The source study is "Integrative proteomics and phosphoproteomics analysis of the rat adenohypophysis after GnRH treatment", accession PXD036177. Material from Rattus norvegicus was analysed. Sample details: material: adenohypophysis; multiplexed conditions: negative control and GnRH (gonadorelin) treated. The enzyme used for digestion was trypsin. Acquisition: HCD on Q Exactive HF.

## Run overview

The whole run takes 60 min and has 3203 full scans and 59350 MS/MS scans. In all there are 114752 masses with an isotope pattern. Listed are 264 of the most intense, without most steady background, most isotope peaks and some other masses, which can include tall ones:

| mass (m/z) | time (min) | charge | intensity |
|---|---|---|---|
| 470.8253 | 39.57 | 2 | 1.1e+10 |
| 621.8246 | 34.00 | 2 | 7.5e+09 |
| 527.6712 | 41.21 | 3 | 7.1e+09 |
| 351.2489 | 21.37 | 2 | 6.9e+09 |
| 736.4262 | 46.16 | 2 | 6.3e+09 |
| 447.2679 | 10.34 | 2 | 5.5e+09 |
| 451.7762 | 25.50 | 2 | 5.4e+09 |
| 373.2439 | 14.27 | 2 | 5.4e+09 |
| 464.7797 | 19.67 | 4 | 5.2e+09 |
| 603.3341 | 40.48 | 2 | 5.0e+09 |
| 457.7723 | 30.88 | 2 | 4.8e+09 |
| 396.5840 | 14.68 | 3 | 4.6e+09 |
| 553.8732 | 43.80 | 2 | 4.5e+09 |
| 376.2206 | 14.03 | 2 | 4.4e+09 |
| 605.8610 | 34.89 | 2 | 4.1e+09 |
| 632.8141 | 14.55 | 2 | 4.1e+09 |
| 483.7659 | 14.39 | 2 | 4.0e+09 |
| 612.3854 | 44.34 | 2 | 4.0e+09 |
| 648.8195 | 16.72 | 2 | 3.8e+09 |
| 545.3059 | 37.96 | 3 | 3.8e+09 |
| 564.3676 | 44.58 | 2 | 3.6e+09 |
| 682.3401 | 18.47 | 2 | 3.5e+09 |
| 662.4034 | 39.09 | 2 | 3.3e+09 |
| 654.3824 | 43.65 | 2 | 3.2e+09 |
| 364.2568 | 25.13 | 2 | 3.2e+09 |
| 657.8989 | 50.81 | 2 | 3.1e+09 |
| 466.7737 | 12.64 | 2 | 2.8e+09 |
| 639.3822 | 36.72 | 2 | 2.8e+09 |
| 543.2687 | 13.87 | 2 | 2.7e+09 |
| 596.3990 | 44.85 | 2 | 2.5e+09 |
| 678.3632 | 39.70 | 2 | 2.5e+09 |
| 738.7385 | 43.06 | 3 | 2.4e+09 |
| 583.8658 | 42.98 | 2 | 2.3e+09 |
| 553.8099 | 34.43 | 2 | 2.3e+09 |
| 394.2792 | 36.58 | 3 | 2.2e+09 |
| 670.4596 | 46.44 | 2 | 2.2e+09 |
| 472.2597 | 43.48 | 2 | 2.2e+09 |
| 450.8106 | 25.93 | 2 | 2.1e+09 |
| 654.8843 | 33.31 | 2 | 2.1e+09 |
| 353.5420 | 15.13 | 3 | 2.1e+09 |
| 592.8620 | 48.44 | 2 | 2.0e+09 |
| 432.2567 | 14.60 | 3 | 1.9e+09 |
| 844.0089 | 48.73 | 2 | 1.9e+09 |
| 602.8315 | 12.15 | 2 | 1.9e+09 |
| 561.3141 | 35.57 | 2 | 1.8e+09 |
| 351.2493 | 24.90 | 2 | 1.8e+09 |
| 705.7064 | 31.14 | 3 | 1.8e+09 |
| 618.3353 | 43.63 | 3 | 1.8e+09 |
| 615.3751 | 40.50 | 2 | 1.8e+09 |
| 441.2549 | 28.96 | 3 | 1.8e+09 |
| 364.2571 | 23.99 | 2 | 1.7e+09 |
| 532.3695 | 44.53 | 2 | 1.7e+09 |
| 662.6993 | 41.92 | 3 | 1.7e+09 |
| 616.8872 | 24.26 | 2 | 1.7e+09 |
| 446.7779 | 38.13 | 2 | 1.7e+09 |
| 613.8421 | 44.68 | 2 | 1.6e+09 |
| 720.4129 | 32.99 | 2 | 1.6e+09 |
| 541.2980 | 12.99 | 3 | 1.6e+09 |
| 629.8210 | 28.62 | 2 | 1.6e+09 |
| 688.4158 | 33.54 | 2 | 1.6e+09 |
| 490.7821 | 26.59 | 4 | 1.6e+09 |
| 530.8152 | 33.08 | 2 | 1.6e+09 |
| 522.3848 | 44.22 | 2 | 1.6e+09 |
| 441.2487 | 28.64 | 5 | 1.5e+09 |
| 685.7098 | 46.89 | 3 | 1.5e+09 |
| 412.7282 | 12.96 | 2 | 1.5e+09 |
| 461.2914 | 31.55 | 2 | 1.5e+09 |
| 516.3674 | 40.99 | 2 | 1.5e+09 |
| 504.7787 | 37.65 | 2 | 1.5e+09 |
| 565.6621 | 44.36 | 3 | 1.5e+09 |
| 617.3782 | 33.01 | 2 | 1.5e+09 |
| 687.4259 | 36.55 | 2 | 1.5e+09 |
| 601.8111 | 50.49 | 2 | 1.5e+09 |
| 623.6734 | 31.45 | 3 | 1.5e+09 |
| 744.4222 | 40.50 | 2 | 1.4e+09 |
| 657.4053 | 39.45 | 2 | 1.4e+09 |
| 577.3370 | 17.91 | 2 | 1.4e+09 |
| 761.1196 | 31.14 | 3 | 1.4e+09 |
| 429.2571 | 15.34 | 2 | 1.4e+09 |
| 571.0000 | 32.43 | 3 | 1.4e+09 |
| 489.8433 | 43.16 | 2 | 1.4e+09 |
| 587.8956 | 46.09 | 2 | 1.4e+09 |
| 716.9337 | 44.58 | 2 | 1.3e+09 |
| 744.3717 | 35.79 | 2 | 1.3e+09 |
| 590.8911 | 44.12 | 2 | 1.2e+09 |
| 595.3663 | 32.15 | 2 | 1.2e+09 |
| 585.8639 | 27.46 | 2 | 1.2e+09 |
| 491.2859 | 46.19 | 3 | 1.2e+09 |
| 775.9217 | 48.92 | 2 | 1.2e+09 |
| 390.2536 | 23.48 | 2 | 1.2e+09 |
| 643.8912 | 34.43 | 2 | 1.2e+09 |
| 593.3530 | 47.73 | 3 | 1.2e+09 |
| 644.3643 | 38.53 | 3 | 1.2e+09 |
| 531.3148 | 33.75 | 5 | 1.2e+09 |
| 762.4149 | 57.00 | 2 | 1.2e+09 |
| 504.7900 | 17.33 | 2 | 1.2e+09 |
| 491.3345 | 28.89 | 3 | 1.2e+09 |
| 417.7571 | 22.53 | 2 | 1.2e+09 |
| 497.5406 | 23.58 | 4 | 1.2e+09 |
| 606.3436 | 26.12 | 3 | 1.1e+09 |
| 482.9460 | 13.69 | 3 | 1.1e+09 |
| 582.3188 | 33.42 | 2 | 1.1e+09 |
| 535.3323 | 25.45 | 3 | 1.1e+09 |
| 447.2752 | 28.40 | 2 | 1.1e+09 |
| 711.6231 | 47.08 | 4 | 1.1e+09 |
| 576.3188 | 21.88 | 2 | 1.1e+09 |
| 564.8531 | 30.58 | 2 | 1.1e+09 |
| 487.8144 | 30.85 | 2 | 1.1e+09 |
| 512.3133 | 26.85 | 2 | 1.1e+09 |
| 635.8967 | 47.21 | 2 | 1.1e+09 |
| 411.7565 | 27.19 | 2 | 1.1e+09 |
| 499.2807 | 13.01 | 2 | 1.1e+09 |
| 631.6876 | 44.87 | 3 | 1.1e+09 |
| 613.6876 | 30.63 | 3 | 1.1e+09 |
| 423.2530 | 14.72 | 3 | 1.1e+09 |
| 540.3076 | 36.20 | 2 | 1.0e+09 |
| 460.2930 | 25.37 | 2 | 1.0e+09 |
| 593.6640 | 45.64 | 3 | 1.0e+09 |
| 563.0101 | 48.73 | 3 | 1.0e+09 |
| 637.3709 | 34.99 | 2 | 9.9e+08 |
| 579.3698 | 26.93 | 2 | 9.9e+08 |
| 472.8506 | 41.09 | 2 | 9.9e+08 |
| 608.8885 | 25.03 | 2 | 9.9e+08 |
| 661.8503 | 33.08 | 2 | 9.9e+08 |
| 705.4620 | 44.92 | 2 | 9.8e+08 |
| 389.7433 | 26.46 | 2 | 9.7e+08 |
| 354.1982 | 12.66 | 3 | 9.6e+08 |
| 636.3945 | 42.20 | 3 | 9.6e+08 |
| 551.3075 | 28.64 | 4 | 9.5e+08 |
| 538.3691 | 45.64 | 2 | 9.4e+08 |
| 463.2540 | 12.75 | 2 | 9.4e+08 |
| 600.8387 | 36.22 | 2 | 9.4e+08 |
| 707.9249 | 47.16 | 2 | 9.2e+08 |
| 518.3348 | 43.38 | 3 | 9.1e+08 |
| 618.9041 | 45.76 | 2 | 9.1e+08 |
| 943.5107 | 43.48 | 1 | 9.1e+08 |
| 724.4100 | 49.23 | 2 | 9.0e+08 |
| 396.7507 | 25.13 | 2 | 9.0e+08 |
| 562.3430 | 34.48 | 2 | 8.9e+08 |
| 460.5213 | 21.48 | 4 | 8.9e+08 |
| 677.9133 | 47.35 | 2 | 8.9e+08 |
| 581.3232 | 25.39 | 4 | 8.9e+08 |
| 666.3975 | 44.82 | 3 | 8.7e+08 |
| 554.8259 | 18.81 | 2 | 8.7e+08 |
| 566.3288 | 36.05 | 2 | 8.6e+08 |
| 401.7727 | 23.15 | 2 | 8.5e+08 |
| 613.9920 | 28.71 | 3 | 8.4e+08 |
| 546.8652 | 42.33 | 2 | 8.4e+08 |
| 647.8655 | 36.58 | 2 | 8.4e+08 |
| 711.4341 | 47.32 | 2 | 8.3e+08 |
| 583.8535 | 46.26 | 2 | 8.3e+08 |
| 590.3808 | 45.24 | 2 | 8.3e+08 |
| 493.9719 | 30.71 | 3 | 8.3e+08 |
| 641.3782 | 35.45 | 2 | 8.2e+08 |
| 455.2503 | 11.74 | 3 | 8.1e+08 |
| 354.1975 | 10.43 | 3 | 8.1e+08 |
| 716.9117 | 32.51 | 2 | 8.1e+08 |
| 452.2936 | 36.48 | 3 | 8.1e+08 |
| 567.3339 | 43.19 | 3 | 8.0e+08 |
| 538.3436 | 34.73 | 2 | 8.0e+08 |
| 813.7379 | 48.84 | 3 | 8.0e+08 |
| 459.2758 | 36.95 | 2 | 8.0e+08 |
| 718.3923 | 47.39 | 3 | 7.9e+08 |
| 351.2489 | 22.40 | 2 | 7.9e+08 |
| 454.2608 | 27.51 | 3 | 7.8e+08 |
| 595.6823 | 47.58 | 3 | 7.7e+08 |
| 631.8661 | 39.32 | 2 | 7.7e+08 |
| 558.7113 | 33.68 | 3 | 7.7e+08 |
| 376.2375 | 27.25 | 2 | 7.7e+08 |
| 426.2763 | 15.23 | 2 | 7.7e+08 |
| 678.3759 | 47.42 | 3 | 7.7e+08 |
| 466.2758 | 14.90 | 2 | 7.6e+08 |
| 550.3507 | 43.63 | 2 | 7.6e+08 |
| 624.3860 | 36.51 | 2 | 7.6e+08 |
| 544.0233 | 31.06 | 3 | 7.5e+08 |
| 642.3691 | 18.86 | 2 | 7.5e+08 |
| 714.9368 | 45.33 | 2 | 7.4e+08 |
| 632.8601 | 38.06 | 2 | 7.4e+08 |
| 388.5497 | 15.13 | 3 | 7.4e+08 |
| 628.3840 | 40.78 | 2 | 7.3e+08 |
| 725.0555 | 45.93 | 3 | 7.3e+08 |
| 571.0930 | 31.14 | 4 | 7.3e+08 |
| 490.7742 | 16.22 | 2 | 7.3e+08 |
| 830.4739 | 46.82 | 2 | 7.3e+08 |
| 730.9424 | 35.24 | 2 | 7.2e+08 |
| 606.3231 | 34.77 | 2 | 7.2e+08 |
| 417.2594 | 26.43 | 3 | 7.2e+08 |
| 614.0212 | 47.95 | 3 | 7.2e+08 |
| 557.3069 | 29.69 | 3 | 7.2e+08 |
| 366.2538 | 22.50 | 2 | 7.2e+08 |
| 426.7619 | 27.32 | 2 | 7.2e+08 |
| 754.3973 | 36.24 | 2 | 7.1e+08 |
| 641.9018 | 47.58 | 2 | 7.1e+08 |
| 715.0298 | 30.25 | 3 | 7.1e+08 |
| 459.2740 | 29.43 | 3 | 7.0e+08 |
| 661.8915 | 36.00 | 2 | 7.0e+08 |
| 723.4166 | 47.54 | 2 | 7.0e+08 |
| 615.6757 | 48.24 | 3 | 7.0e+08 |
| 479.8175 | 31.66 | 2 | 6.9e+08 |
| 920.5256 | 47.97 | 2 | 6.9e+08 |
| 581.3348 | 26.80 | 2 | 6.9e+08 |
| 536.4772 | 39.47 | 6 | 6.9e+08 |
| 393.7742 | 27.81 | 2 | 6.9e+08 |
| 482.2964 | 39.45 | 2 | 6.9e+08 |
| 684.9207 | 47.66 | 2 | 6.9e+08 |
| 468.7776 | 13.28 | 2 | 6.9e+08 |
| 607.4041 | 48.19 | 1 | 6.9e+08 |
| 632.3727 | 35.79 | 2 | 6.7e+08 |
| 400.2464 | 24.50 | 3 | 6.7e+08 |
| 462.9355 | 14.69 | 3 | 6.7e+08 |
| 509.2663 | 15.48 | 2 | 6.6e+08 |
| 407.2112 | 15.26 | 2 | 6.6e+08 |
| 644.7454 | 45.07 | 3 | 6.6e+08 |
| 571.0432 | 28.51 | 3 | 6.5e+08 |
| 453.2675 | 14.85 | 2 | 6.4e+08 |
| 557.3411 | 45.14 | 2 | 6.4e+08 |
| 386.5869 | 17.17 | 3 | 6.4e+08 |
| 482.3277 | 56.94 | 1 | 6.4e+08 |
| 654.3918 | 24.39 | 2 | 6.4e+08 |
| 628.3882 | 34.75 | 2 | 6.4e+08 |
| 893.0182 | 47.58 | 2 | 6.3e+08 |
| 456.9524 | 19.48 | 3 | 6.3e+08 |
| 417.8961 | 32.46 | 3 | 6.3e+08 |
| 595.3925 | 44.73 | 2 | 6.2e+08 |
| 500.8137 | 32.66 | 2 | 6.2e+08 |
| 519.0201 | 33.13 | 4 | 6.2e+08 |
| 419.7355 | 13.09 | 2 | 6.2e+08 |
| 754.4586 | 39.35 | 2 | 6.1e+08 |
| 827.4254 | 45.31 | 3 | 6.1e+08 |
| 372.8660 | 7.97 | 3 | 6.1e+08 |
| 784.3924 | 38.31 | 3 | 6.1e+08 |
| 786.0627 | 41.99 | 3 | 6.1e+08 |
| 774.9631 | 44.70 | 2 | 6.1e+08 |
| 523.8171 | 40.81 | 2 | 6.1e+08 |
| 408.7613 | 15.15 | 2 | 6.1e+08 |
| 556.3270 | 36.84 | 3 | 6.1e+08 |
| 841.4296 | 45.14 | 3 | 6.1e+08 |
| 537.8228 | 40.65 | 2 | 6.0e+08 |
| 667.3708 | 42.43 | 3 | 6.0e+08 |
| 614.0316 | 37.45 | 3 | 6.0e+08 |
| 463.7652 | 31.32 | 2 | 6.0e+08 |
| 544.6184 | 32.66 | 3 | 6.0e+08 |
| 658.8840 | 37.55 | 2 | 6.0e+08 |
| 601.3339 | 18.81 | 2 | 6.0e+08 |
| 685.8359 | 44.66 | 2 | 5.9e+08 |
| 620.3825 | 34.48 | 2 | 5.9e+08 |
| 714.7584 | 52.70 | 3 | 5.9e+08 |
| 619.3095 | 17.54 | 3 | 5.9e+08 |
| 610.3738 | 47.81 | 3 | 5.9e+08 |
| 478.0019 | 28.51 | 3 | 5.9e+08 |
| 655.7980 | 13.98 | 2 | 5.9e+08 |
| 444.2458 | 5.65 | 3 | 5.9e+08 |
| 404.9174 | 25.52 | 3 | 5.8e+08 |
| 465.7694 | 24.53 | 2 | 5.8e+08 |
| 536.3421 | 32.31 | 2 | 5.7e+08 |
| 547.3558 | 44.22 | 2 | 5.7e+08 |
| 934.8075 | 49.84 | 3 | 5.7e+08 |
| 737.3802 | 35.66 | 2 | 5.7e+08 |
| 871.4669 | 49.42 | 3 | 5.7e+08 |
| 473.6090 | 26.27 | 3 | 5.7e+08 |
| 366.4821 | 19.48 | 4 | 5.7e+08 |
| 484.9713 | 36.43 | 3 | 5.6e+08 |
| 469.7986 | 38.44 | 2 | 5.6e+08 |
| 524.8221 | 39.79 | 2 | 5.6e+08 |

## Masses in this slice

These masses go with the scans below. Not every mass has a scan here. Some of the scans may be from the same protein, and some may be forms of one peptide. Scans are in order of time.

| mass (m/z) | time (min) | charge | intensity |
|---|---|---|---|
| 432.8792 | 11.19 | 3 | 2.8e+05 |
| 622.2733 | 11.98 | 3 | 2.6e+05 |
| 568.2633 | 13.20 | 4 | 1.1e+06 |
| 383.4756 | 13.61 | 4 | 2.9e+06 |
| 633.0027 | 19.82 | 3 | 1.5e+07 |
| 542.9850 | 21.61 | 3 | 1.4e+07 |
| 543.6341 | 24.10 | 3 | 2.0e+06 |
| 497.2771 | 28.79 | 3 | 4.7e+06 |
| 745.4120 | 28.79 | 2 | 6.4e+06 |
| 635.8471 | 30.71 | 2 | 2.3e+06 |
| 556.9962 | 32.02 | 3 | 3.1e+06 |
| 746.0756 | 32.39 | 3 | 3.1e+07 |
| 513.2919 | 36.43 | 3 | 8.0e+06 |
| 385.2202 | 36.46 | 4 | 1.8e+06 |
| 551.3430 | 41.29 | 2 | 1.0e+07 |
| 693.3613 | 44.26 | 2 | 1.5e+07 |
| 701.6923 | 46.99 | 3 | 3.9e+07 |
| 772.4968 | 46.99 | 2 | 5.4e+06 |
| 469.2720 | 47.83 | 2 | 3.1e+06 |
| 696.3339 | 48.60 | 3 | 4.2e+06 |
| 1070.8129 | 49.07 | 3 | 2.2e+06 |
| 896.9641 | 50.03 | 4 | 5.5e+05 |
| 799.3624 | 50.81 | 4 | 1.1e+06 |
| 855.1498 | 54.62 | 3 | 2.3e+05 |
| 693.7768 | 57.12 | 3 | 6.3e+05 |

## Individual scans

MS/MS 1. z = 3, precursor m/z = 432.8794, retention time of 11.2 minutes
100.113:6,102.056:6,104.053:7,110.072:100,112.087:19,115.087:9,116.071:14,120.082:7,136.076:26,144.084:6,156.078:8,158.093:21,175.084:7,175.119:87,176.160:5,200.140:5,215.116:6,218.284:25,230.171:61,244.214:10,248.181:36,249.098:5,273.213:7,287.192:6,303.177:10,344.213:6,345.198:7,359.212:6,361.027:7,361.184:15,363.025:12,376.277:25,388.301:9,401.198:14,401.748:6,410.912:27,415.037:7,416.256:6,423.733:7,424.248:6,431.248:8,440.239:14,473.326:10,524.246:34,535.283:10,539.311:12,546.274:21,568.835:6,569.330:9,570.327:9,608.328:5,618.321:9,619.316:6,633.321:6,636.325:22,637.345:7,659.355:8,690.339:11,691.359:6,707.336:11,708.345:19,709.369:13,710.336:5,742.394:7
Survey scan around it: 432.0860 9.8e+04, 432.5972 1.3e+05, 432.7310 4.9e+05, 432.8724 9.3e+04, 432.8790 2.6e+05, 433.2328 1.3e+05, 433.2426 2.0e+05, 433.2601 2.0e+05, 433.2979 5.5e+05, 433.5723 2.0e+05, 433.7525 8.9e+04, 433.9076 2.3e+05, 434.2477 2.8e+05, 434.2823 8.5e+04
Peaks accounted for: 102.056 -> immonium E, 104.053 -> immonium M, 110.072 -> immonium H, 112.087 -> immonium R-NH3, 136.076 -> immonium Y, 158.093 -> y1-NH3, 175.119 -> y1, 230.171 -> whole tag, 361.184 -> y3, 524.246 -> y4, 535.283 -> b3, 608.328 -> a4, 618.321 -> b4-H2O, 636.325 -> b4
Suggested sequence: [+229.1629]-SMSTHYGER
Estimated probability: 0.98
Source protein: Low-density lipoprotein receptor-related protein 2 (Lrp2, P98158)

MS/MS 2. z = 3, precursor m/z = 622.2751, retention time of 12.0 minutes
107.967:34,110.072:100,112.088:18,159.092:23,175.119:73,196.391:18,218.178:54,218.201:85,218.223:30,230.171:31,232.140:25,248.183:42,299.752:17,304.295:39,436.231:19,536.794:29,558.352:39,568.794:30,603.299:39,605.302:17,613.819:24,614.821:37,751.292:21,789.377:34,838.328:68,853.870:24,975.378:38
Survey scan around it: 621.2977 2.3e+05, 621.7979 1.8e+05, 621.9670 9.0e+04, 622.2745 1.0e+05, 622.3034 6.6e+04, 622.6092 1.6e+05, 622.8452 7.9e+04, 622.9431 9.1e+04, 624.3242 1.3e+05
Peaks accounted for: 110.072 -> immonium H, 112.088 -> immonium R-NH3, 159.092 -> immonium W, 175.119 -> y1, 230.171 -> whole tag, 603.299 -> b4, 751.292 -> y5, 789.377 -> b5, 838.328 -> y6, 975.378 -> y7
Suggested sequence: [+229.1629]-SGDNWTHSC[+57.0215]QQC[+57.0215]R
Estimated probability: 0.90
Source protein: Protein kinase C-binding protein NELL1 (Nell1, Q62919)

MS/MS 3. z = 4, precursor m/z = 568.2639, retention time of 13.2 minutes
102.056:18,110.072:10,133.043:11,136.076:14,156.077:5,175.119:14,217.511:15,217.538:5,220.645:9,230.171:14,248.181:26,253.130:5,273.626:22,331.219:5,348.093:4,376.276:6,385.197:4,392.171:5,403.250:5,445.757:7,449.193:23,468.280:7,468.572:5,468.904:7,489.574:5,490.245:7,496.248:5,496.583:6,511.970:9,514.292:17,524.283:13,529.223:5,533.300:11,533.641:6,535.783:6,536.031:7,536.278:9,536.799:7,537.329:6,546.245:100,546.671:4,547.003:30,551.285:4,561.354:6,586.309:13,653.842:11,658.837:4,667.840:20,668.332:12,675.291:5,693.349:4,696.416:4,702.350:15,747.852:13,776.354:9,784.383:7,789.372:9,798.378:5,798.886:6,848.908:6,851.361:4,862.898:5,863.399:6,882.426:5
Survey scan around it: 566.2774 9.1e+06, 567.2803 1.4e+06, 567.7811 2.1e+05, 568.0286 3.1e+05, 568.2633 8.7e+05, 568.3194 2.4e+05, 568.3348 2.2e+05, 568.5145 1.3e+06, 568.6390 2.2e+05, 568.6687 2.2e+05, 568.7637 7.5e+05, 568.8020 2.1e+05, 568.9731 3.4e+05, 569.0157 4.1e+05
Peaks accounted for: 102.056 -> immonium E, 110.072 -> immonium H, 133.043 -> immonium C(cam), 136.076 -> immonium Y, 175.119 -> y1, 230.171 -> whole tag, 273.626 -> y5 2+, 331.219 -> b1, 392.171 -> y3, 449.193 -> y4, 468.280 -> b2, 529.223 -> y5-NH3, 546.245 -> y5, 586.309 -> b8 2+, 658.837 -> b9-H2O 2+, 667.840 -> b9 2+, 675.291 -> y6, 747.852 -> b10 2+, 789.372 -> b11-H2O 2+, 798.378 -> b11 2+, 798.886 -> b11 2+ isotope, 851.361 -> y14 2+, 862.898 -> b12 2+, 863.399 -> b12 2+ isotope
Suggested sequence: [+229.1629]-THTGERPYYC[+57.0215]TEPGC[+57.0215]GR
Estimated probability: 0.99
Source protein: Zinc finger protein 143 (Znf143, Q5XIU2)

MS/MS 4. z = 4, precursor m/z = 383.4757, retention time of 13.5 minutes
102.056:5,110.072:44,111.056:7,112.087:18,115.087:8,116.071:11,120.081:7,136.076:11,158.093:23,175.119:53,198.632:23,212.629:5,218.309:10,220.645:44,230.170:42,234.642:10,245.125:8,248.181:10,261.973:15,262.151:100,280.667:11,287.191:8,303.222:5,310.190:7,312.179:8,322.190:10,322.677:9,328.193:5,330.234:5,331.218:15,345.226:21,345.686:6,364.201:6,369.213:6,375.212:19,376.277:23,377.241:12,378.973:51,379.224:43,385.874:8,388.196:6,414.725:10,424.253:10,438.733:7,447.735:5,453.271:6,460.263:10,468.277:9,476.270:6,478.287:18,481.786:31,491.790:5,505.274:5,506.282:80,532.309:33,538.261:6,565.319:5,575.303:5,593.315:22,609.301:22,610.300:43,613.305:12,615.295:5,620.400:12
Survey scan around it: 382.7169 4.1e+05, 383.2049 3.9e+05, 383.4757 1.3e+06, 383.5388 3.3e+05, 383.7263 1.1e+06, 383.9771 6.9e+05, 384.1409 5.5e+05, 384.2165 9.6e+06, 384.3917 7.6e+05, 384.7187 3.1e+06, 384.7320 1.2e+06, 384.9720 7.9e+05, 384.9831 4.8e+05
Peaks accounted for: 102.056 -> immonium E, 110.072 -> immonium H, 112.087 -> immonium R-NH3, 120.081 -> immonium F, 230.170 -> whole tag, 234.642 -> b2 2+, 303.222 -> a1, 331.218 -> b1, 376.277 -> y1, 378.973 -> precursor-H2O 4+, 379.224 -> precursor-H2O 4+ isotope, 385.874 -> b8 3+, 447.735 -> b6-NH3 2+, 453.271 -> y5 2+, 468.277 -> b2, 481.786 -> y6 2+, 532.309 -> y7 2+, 620.400 -> y3
Suggested sequence: [+229.1629]-THTGERPFK[+229.1629]
Estimated probability: 0.85
Other contenders: [+229.1629]-THTGEK[+229.1629]PFR [0.10]
Another sequence also explains some of the peaks.
Source protein: Zinc finger protein 143 (Znf143, Q5XIU2)

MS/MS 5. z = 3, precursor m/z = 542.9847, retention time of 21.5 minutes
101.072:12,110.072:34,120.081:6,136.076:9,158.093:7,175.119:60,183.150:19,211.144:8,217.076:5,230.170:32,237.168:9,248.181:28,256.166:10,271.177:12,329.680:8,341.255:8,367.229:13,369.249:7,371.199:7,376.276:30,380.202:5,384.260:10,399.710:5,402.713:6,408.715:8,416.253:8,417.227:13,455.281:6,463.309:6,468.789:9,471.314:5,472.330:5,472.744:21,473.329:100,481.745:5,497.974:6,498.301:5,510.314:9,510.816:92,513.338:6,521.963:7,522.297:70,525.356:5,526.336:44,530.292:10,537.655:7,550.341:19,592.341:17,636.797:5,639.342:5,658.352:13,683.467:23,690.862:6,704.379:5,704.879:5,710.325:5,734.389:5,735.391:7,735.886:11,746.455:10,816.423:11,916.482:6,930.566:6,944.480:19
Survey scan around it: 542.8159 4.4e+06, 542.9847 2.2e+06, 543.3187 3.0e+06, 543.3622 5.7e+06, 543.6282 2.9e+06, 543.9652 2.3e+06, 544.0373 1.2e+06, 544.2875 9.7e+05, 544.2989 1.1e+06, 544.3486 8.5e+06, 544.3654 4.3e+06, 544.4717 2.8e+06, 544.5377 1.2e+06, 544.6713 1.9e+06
Peaks accounted for: 101.072 -> immonium Q, 110.072 -> immonium H, 136.076 -> immonium Y, 230.170 -> whole tag, 237.168 -> y2 2+, 329.680 -> b3 2+, 367.229 -> b1, 371.199 -> b4-H2O 2+, 376.276 -> y1, 380.202 -> b4 2+, 399.710 -> b5-H2O 2+, 408.715 -> b5 2+, 472.744 -> b6 2+, 473.329 -> y2, 530.292 -> b2, 658.352 -> b3, 683.467 -> y4, 816.423 -> b5, 916.482 -> a6, 944.480 -> b6
Suggested sequence: [+229.1629]-HYQTGQPLPK[+229.1629]
Estimated probability: 0.99
Source protein: Mitochondrial intermediate peptidase (Mipep, A0ABK0LY70)

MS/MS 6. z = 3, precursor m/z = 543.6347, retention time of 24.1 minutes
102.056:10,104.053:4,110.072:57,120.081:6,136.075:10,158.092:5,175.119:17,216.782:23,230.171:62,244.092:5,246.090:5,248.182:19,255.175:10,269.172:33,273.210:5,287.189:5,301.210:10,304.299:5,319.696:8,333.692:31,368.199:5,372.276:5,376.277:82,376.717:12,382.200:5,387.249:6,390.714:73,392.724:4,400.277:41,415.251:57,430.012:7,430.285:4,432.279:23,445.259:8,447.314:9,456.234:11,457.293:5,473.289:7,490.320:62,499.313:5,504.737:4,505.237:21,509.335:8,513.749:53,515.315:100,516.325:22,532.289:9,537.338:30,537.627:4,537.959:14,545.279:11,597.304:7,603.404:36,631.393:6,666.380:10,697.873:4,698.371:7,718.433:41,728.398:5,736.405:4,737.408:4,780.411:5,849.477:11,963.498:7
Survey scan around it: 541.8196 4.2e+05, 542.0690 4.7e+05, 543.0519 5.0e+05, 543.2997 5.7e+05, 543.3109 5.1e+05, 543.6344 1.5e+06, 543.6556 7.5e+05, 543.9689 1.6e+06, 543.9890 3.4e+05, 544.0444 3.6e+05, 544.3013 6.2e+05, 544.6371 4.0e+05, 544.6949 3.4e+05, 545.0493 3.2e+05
Peaks accounted for: 102.056 -> immonium E, 104.053 -> immonium M, 110.072 -> immonium H, 230.171 -> whole tag, 244.092 -> internal EN, 246.090 -> internal NM, 269.172 -> b3 2+, 273.210 -> a1, 301.210 -> b1, 333.692 -> b4 2+, 376.277 -> y1, 382.200 -> b5-NH3 2+, 390.714 -> b5 2+, 400.277 -> b2, 456.234 -> b6 2+, 473.289 -> y2-NH3, 490.320 -> y2, 504.737 -> b7-H2O 2+, 505.237 -> b7-NH3 2+, 509.335 -> a3, 513.749 -> b7 2+, 537.338 -> b3, 537.627 -> precursor-H2O 3+, 537.959 -> precursor-NH3 3+, 603.404 -> y3, 666.380 -> b4, 718.433 -> y4, 849.477 -> y5
Suggested sequence: [+229.1629]-AVHENMDLNK[+229.1629]
Estimated probability: 0.99
Source protein: Charged multivesicular body protein 4c (Chmp4c, Q569C1)

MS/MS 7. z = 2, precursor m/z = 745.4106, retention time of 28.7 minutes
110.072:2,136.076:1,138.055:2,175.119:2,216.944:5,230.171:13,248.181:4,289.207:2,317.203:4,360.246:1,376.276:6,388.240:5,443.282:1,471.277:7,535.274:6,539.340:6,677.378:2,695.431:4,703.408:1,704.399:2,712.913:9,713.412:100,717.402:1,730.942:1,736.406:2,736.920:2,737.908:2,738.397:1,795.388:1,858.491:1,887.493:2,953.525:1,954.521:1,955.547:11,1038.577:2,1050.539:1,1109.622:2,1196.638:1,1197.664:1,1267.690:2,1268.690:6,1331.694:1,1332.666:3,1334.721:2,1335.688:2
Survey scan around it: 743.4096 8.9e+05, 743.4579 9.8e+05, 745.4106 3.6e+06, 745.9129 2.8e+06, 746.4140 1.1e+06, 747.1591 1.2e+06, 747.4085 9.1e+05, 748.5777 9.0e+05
Peaks accounted for: 136.076 -> immonium Y, 230.171 -> whole tag, 289.207 -> a1, 317.203 -> b1, 360.246 -> a2, 376.276 -> y1, 388.240 -> b2, 471.277 -> b3-CH4SO, 535.274 -> b3, 539.340 -> y2, 695.431 -> y4, 713.412 -> precursor-CH4SO 2+, 736.406 -> precursor-H2O 2+, 795.388 -> b5, 858.491 -> y5, 955.547 -> y6, 1109.622 -> y8-CH4SO
Suggested sequence: [+229.1629]-SAM[+15.9949]PYGVYK[+229.1629]
Estimated probability: 0.99
Source protein: Arginyl-tRNA--protein transferase 1 (Ate1, A0A8I6AL43)

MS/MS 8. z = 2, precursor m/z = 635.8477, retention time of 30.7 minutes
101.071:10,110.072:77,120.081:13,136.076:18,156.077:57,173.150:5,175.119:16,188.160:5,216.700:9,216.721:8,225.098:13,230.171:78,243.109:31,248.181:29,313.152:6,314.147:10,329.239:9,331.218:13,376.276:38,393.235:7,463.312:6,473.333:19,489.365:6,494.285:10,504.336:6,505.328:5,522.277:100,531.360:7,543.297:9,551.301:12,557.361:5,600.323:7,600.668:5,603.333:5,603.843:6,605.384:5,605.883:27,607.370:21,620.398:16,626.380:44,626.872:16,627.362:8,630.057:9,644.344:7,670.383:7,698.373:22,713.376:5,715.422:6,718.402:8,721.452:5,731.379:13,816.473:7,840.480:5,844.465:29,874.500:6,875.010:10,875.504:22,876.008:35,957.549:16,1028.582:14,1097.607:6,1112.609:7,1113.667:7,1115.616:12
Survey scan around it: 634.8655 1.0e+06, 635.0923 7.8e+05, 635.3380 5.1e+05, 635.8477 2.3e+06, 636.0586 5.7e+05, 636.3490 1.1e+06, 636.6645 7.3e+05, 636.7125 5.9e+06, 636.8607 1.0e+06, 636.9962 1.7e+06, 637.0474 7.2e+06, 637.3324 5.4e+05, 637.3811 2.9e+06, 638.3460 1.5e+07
Peaks accounted for: 110.072 -> immonium H, 156.077 -> y1, 225.098 -> y2-H2O, 230.171 -> whole tag, 243.109 -> y2, 314.147 -> y3, 331.218 -> b1, 543.297 -> b3, 644.344 -> b4, 731.379 -> b5, 816.473 -> a6, 844.465 -> b6, 957.549 -> b7, 1028.582 -> b8, 1097.607 -> b9-H2O, 1115.616 -> b9
Suggested sequence: [+229.1629]-TPDTSLLASH
Estimated probability: 0.99
Source protein: Prostaglandin F2 receptor negative regulator (Ptgfrn, Q62786)

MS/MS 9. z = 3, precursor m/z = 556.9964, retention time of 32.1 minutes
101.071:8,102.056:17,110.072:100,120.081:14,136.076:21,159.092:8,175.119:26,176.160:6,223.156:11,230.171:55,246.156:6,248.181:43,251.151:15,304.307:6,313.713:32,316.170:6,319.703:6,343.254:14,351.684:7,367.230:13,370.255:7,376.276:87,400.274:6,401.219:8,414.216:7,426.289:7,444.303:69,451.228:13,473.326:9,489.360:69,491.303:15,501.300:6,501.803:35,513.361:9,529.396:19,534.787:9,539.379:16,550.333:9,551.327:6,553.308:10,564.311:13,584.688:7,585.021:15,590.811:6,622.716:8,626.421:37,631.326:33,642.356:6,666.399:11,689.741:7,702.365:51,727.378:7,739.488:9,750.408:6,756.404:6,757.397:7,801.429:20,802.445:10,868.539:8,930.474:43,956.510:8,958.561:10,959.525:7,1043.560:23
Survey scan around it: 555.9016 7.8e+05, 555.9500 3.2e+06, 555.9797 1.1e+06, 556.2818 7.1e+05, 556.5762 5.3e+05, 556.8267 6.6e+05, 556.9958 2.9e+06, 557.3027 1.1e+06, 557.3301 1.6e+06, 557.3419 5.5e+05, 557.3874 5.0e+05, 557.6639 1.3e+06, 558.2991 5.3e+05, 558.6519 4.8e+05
Peaks accounted for: 102.056 -> immonium E, 110.072 -> immonium H, 223.156 -> internal LH-CO, 230.171 -> whole tag, 251.151 -> internal LH, 313.713 -> y3 2+, 370.255 -> y4 2+, 376.276 -> y1, 489.360 -> y2, 590.811 -> b9 2+, 626.421 -> y3, 631.326 -> b4, 702.365 -> b5, 801.429 -> b6, 868.539 -> y5, 930.474 -> b7, 1043.560 -> b8
Suggested sequence: [+229.1629]-TANDAVELHIK[+229.1629]
Estimated probability: 0.99
Source protein: Prostaglandin F2 receptor negative regulator (Ptgfrn, Q62786)

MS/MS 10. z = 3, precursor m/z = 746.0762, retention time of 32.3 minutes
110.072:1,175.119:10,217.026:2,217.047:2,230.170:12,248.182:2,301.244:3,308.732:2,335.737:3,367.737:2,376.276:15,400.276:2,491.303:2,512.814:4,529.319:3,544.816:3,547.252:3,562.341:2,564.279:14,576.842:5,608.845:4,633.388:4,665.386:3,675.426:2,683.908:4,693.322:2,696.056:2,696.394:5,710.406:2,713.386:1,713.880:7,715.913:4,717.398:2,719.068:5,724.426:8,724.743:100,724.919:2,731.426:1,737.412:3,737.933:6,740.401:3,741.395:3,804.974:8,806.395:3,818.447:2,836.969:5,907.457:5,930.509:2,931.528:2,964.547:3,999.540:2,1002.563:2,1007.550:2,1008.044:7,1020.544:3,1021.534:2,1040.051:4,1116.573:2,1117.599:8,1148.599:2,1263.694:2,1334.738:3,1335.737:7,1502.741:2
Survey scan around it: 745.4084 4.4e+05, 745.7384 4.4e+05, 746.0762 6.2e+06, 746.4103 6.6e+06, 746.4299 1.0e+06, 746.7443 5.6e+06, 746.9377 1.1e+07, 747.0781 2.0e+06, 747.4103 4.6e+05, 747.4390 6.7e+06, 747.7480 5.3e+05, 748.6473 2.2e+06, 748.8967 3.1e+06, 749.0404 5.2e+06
Peaks accounted for: 175.119 -> y1, 230.170 -> whole tag, 367.737 -> b2 2+, 544.816 -> b5 2+, 547.252 -> y4-NH3, 564.279 -> y4, 608.845 -> b6 2+, 665.386 -> b7 2+, 693.322 -> y5, 715.913 -> b8 2+, 724.743 -> precursor-CH4SO 3+, 740.401 -> precursor-NH3 3+, 836.969 -> b10 2+, 907.457 -> y7, 930.509 -> y13 2+, 1020.544 -> y8, 1148.599 -> y9, 1502.741 -> y12
Suggested sequence: [+229.1629]-M[+15.9949]K[+229.1629]PQEQLTLEPYER
Estimated probability: 0.99
Source protein: rRNA 2'-O-methyltransferase fibrillarin (Fbl, P22509)

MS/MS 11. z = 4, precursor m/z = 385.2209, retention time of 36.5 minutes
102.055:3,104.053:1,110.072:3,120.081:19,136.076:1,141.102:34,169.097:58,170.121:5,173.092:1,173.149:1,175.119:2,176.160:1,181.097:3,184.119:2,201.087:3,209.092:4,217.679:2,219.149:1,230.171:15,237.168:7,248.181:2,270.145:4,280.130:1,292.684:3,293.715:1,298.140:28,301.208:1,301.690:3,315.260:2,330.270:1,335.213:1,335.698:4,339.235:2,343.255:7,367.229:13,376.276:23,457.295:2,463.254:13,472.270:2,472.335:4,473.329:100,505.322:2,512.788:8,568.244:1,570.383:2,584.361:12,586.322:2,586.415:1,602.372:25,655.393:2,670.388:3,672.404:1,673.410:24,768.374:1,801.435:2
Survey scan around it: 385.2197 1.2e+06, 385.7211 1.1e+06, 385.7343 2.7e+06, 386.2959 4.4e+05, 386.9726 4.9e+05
Peaks accounted for: 102.055 -> immonium E, 110.072 -> immonium H, 120.081 -> immonium F, 184.119 -> b1 2+, 230.171 -> whole tag, 335.698 -> b3 2+, 339.235 -> a1, 367.229 -> b1, 376.276 -> y1, 505.322 -> y2, 512.788 -> y6 2+, 586.322 -> y7 2+, 670.388 -> b3
Suggested sequence: [+229.1629]-HFRESFEK[+229.1629]
Estimated probability: 0.95
Source protein: Rho guanine nucleotide exchange factor 37 (Arhgef37, A1IGU3)

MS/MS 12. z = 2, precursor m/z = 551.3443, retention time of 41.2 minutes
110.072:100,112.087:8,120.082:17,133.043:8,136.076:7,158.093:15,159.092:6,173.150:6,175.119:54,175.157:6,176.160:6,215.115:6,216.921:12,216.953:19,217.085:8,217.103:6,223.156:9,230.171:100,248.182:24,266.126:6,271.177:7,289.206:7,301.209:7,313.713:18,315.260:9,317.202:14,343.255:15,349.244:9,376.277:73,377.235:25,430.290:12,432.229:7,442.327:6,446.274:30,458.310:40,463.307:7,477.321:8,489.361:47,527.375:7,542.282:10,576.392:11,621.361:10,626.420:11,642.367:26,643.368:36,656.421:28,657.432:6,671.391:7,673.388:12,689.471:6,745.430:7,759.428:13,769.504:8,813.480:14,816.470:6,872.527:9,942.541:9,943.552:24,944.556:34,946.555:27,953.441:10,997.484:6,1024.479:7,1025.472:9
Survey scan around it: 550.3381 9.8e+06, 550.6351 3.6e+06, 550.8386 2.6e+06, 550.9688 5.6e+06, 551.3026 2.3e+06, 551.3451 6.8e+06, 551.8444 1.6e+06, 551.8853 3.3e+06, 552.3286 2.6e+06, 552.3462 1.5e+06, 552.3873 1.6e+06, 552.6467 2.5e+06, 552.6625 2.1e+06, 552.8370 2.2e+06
Peaks accounted for: 112.087 -> immonium R-NH3, 158.093 -> y1-NH3, 175.119 -> y1, 215.115 -> y2-NH3, 230.171 -> whole tag, 315.260 -> a1, 343.255 -> b1, 442.327 -> b2, 446.274 -> y4, 642.367 -> y6-H2O, 656.421 -> b4, 759.428 -> y7, 769.504 -> b5
Suggested sequence: [+229.1629]-IVVN[+0.9840]LTGR
Estimated probability: 0.98
Source protein: Small ribosomal subunit protein uS8 (Rps15a, P62246)

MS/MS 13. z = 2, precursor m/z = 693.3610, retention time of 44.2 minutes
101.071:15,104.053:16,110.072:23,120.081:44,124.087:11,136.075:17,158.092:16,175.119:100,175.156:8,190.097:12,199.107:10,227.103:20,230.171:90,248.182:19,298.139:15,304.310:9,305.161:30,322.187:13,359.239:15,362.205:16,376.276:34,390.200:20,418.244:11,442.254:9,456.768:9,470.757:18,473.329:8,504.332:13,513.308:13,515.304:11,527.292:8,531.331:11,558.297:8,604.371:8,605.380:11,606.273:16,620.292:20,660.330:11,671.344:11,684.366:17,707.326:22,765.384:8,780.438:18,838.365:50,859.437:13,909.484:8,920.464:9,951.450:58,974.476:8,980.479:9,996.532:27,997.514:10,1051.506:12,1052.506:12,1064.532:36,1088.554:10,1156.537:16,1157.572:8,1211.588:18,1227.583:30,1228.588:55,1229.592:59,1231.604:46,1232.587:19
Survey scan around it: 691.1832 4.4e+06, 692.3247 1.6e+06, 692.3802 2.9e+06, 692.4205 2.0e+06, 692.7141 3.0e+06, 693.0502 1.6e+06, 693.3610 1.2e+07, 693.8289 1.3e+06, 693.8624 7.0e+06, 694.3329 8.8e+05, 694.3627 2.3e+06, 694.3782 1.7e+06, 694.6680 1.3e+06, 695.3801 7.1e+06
Peaks accounted for: 104.053 -> immonium M, 120.081 -> immonium F, 158.092 -> y1-NH3, 175.119 -> y1, 230.171 -> whole tag, 305.161 -> y2-NH3, 322.187 -> y2, 362.205 -> a1, 390.200 -> b1, 418.244 -> y3-NH3, 531.331 -> y4-NH3, 606.273 -> b3, 684.366 -> precursor-H2O 2+, 707.326 -> b4, 780.438 -> y6, 838.365 -> b5, 909.484 -> y7, 951.450 -> b6, 996.532 -> y8, 1064.532 -> b7, 1211.588 -> b8
Suggested sequence: [+229.1629]-C[+57.0215]SETMLLFR
Estimated probability: 0.99
Source protein: Arginyl-tRNA--protein transferase 1 (Ate1, A0A8I6AL43)

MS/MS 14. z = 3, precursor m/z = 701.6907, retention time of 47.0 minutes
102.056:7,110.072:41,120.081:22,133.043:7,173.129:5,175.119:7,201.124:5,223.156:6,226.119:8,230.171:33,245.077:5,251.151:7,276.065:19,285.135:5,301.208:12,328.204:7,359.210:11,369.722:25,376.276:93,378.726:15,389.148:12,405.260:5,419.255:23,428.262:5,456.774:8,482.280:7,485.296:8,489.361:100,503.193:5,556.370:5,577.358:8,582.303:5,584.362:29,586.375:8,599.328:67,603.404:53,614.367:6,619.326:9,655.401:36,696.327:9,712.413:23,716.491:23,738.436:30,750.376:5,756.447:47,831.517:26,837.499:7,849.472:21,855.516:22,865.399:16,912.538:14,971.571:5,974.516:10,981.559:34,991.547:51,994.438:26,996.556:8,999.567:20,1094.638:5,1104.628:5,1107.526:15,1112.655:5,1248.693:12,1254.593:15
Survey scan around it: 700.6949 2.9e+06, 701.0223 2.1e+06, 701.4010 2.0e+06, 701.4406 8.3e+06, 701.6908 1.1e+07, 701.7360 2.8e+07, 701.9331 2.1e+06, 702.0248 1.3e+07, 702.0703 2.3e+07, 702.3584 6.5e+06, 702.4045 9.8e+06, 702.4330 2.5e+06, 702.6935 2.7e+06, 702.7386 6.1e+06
Peaks accounted for: 102.056 -> immonium E, 110.072 -> immonium H, 120.081 -> immonium F, 175.119 -> y1, 230.171 -> whole tag, 359.210 -> b1, 582.303 -> y5-NH3, 599.328 -> y5, 619.326 -> b3, 696.327 -> b9 2+, 712.413 -> y6, 750.376 -> b4, 849.472 -> y7, 865.399 -> b5, 994.438 -> b6, 1107.526 -> b7, 1254.593 -> b8
Suggested sequence: [+229.1629]-EPYMDEIFHLPQAQR
Estimated probability: 0.99
Source protein: Dol-P-Glc:Glc(2)Man(9)GlcNAc(2)-PP-Dol alpha-1,2-glucosyltransferase (Alg10b, O88788)
Further peaks fit a co-eluting peptide: [+229.1629]-APSVATVGSIC[+57.0215]DLNLK[+229.1629]/3 at m/z 701.74, with 376.276 -> y1, 485.296 -> b3, 489.361 -> y2, 584.362 -> b4, 603.404 -> y3, 655.401 -> b5, 716.491 -> y4, 756.447 -> b6, 831.517 -> y5, 855.516 -> b7, 912.538 -> b8, 991.547 -> y6, 999.567 -> b9, 1104.628 -> y7, 1112.655 -> b10, 1248.693 -> y9

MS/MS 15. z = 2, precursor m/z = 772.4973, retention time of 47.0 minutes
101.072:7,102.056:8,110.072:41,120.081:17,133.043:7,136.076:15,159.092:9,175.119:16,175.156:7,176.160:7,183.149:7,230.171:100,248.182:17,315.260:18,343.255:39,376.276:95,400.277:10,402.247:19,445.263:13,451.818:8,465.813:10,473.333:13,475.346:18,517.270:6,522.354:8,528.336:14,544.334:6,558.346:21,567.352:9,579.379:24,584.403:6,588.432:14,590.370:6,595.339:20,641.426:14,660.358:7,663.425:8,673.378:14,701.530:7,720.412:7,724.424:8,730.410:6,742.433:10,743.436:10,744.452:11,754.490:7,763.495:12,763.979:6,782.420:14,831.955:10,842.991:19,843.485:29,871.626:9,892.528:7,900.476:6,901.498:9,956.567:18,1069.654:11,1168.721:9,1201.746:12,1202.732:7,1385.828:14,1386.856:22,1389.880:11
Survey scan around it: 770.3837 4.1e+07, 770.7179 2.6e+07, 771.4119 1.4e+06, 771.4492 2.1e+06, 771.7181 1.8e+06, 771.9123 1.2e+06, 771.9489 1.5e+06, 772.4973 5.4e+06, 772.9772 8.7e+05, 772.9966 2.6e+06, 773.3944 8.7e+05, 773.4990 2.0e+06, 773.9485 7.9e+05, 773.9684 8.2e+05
Peaks accounted for: 102.056 -> immonium E, 230.171 -> whole tag, 315.260 -> a1, 343.255 -> b1, 376.276 -> y1, 400.277 -> b2, 475.346 -> y2, 544.334 -> b4, 588.432 -> y3, 673.378 -> b5, 730.410 -> b6, 763.495 -> precursor-H2O 2+, 763.979 -> precursor-NH3 2+, 843.485 -> b7, 871.626 -> y6, 956.567 -> b8, 1069.654 -> b9, 1168.721 -> b10, 1201.746 -> y10
Suggested sequence: [+229.1629]-LGSGEGLIIVK[+229.1629]
Estimated probability: 0.99
Source protein: Rap guanine nucleotide exchange factor 4 (Rapgef4, D3KR63)

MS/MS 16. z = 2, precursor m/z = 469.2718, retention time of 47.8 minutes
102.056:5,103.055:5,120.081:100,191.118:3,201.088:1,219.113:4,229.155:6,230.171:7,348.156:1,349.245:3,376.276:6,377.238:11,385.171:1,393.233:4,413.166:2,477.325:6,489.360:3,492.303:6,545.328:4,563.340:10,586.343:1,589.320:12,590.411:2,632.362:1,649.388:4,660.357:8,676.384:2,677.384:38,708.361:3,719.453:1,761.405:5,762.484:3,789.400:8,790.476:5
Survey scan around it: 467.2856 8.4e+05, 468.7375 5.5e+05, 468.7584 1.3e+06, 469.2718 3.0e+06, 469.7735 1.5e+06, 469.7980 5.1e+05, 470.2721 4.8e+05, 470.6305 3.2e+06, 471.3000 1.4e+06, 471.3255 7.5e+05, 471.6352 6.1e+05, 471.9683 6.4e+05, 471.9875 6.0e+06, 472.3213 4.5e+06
Peaks accounted for: -
Suggested sequence: unknown

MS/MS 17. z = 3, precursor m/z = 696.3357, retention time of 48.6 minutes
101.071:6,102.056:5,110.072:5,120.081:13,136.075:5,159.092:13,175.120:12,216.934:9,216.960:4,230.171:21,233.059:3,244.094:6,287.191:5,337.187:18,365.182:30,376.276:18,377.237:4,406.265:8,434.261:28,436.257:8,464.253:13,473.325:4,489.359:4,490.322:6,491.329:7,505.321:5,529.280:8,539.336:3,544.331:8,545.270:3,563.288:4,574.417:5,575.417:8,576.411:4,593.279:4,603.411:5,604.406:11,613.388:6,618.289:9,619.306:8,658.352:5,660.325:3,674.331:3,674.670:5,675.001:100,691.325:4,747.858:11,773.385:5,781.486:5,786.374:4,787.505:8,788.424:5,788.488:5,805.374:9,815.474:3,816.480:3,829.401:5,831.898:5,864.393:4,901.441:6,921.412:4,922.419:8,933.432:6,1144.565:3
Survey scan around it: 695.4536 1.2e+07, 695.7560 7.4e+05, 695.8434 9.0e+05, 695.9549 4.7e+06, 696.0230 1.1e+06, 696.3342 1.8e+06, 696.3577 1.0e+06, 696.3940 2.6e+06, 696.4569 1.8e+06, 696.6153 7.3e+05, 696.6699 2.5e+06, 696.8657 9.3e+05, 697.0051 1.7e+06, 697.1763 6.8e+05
Peaks accounted for: -
Suggested sequence: none found

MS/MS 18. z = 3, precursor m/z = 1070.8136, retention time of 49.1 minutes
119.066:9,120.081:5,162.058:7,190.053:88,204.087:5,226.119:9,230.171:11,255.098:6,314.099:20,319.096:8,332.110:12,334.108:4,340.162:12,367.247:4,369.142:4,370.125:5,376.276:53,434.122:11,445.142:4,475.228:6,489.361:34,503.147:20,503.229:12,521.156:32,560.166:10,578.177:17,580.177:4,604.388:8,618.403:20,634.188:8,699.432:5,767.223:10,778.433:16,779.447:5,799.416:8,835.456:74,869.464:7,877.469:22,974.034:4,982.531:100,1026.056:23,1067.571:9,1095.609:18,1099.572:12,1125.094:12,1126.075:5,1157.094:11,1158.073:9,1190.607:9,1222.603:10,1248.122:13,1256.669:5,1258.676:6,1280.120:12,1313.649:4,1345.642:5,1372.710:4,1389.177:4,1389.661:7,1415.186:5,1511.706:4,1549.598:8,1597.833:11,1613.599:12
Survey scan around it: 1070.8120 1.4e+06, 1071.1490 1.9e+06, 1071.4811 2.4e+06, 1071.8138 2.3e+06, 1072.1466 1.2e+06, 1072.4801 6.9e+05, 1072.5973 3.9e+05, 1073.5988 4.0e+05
Peaks accounted for: 120.081 -> immonium F, 162.058 -> a1, 190.053 -> b1, 226.119 -> internal PQ, 230.171 -> whole tag, 255.098 -> b2-CH4SO, 314.099 -> internal EDS-H2O, 319.096 -> b2, 332.110 -> internal EDS, 334.108 -> internal DSM, 340.162 -> internal PQN, 367.247 -> internal PLR, 370.125 -> b3-CH4SO, 376.276 -> y1, 434.122 -> b3, 489.361 -> y2, 503.147 -> b4-H2O, 503.229 -> internal PQNY, 521.156 -> b4, 618.403 -> y3, 634.188 -> b5-H2O, 767.223 -> b6, 778.433 -> y4, 799.416 -> y11 2+, 835.456 -> y5, 877.469 -> y12 2+, 974.034 -> y14-NH3 2+, 982.531 -> y6, 1026.056 -> y15 2+, 1067.571 -> y16-CH4SO 2+, 1095.609 -> y7, 1099.572 -> y16 2+, 1157.094 -> y17 2+, 1190.607 -> y18-CH4SO 2+, 1222.603 -> y18 2+, 1248.122 -> y19-CH4SO 2+, 1258.676 -> y8, 1280.120 -> y19 2+, 1345.642 -> y20 2+, 1372.710 -> y9, 1549.598 -> b13-CH4SO, 1597.833 -> y11, 1613.599 -> b13
Suggested sequence: [+42.0106]-M[+15.9949]EDSMDMDM[+15.9949]SPLRPQNYLFGC[+57.0215]ELK[+229.1629]
Estimated probability: 0.98
Source protein: Nucleophosmin (Npm1, P13084)

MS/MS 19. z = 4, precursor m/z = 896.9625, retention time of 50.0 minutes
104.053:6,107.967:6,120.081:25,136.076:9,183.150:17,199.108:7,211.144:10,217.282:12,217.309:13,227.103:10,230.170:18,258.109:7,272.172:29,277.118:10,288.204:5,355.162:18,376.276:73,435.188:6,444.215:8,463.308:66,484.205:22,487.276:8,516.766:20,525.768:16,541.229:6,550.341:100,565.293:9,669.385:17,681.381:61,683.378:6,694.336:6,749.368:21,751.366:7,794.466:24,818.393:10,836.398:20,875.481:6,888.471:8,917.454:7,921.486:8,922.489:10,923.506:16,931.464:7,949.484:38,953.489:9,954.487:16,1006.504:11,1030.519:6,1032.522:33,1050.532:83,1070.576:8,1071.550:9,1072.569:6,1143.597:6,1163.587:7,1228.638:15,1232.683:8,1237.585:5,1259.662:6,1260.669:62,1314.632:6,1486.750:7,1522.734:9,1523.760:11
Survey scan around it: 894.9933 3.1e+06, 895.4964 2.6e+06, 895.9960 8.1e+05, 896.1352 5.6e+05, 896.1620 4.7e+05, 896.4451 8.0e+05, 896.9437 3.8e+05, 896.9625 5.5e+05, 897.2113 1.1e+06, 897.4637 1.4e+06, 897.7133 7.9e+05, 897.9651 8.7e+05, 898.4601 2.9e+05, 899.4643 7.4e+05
Peaks accounted for: 104.053 -> immonium M, 120.081 -> immonium F, 183.150 -> internal PL-CO, 199.108 -> internal TP, 211.144 -> internal PL, 227.103 -> internal PE, 230.170 -> whole tag, 258.109 -> internal EQ, 277.118 -> internal FE, 355.162 -> internal PEQ, 376.276 -> y1, 435.188 -> internal GTFE, 463.308 -> y2, 484.205 -> internal PEQE, 487.276 -> b2, 541.229 -> internal PEQEG, 550.341 -> y3, 681.381 -> y4, 749.368 -> b4, 794.466 -> y5, 818.393 -> b5-H2O, 836.398 -> b5, 921.486 -> y16 2+, 923.506 -> y6, 949.484 -> b6, 1032.522 -> b7-H2O, 1050.532 -> b7, 1070.576 -> y7, 1228.638 -> y9, 1260.669 -> b9
Suggested sequence: [+229.1629]-EQFDSLTPLPEQEGPTTGTVGTFELMSSK[+229.1629]
Estimated probability: 0.99
Source protein: Rap guanine nucleotide exchange factor 4 (Rapgef4, D3KR63)

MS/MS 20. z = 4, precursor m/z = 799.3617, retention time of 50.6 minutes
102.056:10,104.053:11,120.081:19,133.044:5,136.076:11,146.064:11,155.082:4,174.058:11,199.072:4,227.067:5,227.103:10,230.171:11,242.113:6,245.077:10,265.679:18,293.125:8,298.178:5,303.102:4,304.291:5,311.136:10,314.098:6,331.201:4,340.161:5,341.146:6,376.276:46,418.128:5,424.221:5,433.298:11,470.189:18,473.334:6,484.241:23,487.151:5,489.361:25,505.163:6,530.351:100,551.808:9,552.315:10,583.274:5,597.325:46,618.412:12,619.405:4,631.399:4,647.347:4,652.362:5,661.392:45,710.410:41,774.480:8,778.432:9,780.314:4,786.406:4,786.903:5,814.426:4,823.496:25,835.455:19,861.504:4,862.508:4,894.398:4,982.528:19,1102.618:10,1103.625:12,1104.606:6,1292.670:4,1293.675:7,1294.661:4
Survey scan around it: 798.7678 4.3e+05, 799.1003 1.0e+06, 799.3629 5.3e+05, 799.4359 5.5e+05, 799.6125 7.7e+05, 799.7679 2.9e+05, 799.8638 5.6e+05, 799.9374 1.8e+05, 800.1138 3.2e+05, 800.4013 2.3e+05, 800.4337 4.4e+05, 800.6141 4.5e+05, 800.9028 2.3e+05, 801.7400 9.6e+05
Peaks accounted for: 102.056 -> immonium E, 104.053 -> immonium M, 120.081 -> immonium F, 133.044 -> immonium C(cam), 136.076 -> immonium Y, 146.064 -> a1, 174.058 -> b1, 230.171 -> whole tag, 298.178 -> internal SPL, 303.102 -> b2, 340.161 -> internal PQN, 376.276 -> y1, 418.128 -> b3, 424.221 -> internal YLF, 487.151 -> b4-H2O, 489.361 -> y2, 505.163 -> b4, 778.432 -> y4, 835.455 -> y5, 982.528 -> y6
Suggested sequence: [+42.0106]-MEDSMDM[+15.9949]DMSPLRPQNYLFGC[+57.0215]ELK[+229.1629]
Estimated probability: 0.35
Other contenders: [+42.0106]-MEDSMDMDM[+15.9949]SPLRPQNYLFGC[+57.0215]ELK[+229.1629] [0.30]; [+42.0106]-MEDSM[+15.9949]DMDMSPLRPQNYLFGC[+57.0215]ELK[+229.1629] [0.25]
Too few site-determining ions to place the modification firmly.
Source protein: Nucleophosmin (Npm1, P13084)

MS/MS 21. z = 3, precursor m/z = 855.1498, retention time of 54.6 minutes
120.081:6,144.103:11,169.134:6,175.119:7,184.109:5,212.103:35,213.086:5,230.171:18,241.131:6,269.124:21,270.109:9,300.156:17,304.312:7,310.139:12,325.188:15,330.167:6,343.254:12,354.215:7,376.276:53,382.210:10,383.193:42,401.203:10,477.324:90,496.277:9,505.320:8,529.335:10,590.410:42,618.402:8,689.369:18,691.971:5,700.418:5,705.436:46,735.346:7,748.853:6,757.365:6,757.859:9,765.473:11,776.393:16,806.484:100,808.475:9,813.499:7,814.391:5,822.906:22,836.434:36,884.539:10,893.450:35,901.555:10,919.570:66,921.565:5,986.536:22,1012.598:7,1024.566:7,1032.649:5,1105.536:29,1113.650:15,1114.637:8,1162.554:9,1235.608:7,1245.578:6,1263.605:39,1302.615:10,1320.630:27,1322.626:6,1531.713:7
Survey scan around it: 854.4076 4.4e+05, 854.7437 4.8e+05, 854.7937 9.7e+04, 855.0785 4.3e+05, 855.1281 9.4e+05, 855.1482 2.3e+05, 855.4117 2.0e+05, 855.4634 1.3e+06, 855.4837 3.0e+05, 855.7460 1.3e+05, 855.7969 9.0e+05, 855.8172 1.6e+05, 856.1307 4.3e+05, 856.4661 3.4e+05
Peaks accounted for: 120.081 -> immonium F, 230.171 -> whole tag, 376.276 -> y1, 505.320 -> y2, 618.402 -> y3, 700.418 -> b5, 765.473 -> y4, 813.499 -> b6, 884.539 -> b7, 1012.598 -> b8, 1024.566 -> y6, 1113.650 -> b9
Suggested sequence: [+229.1629]-ALQGTIAQTPETVMQFLEK[+229.1629]
Estimated probability: 0.90
Source protein: Mitochondrial intermediate peptidase (Mipep, A0ABK0LY70)
Further peaks fit a co-eluting peptide: [+229.1629]-IWC[+57.0215]FGPDGTGPNILTDITK[+229.1629]/3 at m/z 855.13, with 477.324 -> y2, 529.335 -> b2, 590.410 -> y3, 705.436 -> y4, 806.484 -> y5, 836.434 -> b4, 893.450 -> b5, 919.570 -> y6, 1032.649 -> y7, 1105.536 -> b7, 1162.554 -> b8, 1263.605 -> b9, 1320.630 -> b10, 1531.713 -> b12

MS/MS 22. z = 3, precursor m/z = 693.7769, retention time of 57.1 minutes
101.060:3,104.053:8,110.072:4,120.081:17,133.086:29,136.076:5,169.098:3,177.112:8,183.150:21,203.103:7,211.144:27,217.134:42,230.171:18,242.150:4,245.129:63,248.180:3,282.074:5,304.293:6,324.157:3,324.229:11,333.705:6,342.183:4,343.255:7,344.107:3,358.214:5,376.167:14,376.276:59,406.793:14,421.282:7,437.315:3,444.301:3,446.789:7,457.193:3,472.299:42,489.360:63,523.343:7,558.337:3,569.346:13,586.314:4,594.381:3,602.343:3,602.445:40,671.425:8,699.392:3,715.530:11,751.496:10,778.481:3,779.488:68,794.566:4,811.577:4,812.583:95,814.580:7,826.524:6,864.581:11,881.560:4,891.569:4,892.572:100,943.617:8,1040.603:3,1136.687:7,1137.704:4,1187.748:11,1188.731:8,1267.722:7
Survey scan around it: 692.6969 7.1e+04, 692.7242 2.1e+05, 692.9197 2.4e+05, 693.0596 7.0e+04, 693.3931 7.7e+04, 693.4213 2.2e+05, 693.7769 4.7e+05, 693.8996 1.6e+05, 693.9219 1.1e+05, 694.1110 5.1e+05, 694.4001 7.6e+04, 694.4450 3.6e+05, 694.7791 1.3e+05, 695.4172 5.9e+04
Peaks accounted for: 104.053 -> immonium M, 120.081 -> immonium F, 183.150 -> internal PL-CO, 211.144 -> internal PL, 217.134 -> internal PF-CO, 230.171 -> whole tag, 245.129 -> internal PF, 324.157 -> internal EPP, 324.229 -> internal PLI, 342.183 -> internal MPL, 343.255 -> b1, 358.214 -> internal IPF, 376.167 -> internal PFM, 376.276 -> y1, 406.793 -> y5 2+, 421.282 -> internal PPLI, 437.315 -> internal PLLI, 444.301 -> a2, 472.299 -> b2, 489.360 -> y2, 569.346 -> b3, 594.381 -> y8 2+, 602.445 -> y3, 699.392 -> internal PLIPFM, 715.530 -> y4, 751.496 -> a5, 779.488 -> b5, 812.583 -> y5, 864.581 -> a6, 892.572 -> b6, 943.617 -> y6, 1136.687 -> b8, 1187.748 -> y8, 1267.722 -> b9
Suggested sequence: [+229.1629]-LEPPLIPFMPLLIK[+229.1629]
Estimated probability: 0.99
Source protein: Rap guanine nucleotide exchange factor 4 (Rapgef4, D3KR63)

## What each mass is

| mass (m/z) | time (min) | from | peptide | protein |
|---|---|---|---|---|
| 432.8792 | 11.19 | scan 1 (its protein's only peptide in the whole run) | [+229.1629]-SMSTHYGER | Lrp2 (rests on one peptide) |
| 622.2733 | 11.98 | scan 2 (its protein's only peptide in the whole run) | [+229.1629]-SGDNWTHSC[+57.0215]QQC[+57.0215]R | Nell1 (rests on one peptide) |
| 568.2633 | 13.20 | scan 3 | [+229.1629]-THTGERPYYC[+57.0215]TEPGC[+57.0215]GR | Znf143 |
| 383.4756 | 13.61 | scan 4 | [+229.1629]-THTGERPFK[+229.1629] | Znf143 |
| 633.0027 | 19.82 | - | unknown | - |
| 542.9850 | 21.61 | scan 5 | [+229.1629]-HYQTGQPLPK[+229.1629] | Mipep |
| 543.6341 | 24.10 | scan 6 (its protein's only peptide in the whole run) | [+229.1629]-AVHENMDLNK[+229.1629] | Chmp4c (rests on one peptide) |
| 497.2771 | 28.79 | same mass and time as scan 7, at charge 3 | [+229.1629]-SAM[+15.9949]PYGVYK[+229.1629] | Ate1 |
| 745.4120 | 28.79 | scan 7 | [+229.1629]-SAM[+15.9949]PYGVYK[+229.1629] | Ate1 |
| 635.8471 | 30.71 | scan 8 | [+229.1629]-TPDTSLLASH | Ptgfrn |
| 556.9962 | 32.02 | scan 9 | [+229.1629]-TANDAVELHIK[+229.1629] | Ptgfrn |
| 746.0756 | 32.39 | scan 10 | [+229.1629]-M[+15.9949]K[+229.1629]PQEQLTLEPYER | Fbl |
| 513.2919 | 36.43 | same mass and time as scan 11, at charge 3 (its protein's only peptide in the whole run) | [+229.1629]-HFRESFEK[+229.1629] | Arhgef37 (rests on one peptide) |
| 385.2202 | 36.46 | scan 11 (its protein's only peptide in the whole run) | [+229.1629]-HFRESFEK[+229.1629] | Arhgef37 (rests on one peptide) |
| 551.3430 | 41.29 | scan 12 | [+229.1629]-IVVN[+0.9840]LTGR | Rps15a |
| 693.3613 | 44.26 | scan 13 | [+229.1629]-C[+57.0215]SETMLLFR | Ate1 |
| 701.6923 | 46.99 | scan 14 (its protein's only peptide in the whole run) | [+229.1629]-EPYMDEIFHLPQAQR | Alg10b (rests on one peptide) |
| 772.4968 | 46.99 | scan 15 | [+229.1629]-LGSGEGLIIVK[+229.1629] | Rapgef4 |
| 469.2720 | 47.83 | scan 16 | unknown | - |
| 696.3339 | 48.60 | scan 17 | unknown | - |
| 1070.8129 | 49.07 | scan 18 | [+42.0106]-M[+15.9949]EDSMDMDM[+15.9949]SPLRPQNYLFGC[+57.0215]ELK[+229.1629] | Npm1 |
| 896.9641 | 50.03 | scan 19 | [+229.1629]-EQFDSLTPLPEQEGPTTGTVGTFELMSSK[+229.1629] | Rapgef4 |
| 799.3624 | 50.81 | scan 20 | [+42.0106]-MEDSMDM[+15.9949]DMSPLRPQNYLFGC[+57.0215]ELK[+229.1629] (site uncertain) | Npm1 |
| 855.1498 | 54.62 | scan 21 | [+229.1629]-ALQGTIAQTPETVMQFLEK[+229.1629] | Mipep |
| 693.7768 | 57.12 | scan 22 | [+229.1629]-LEPPLIPFMPLLIK[+229.1629] | Rapgef4 |

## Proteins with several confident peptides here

- Scans 3 and 4: 2 peptides of Zinc finger protein 143 (Znf143, Q5XIU2). These scans cover residues 320-328 and 350-366 of its 638 residues.
- Scans 5 and 21: 2 peptides of Mitochondrial intermediate peptidase (Mipep, A0ABK0LY70). These scans cover residues 382-400 and 623-632 of its 790 residues.
- Scans 7 and 13: 2 peptides of Arginyl-tRNA--protein transferase 1 (Ate1, A0A8I6AL43). These scans cover residues 523-531 and 554-562 of its 563 residues.
- Scans 8 and 9: 2 peptides of Prostaglandin F2 receptor negative regulator (Ptgfrn, Q62786). These scans cover residues 97-107 and 320-329 of its 879 residues.
- Scans 15, 19 and 22: 3 peptides of Rap guanine nucleotide exchange factor 4 (Rapgef4, D3KR63). These scans cover residues 703-713, 746-774 and 916-929 of its 1011 residues.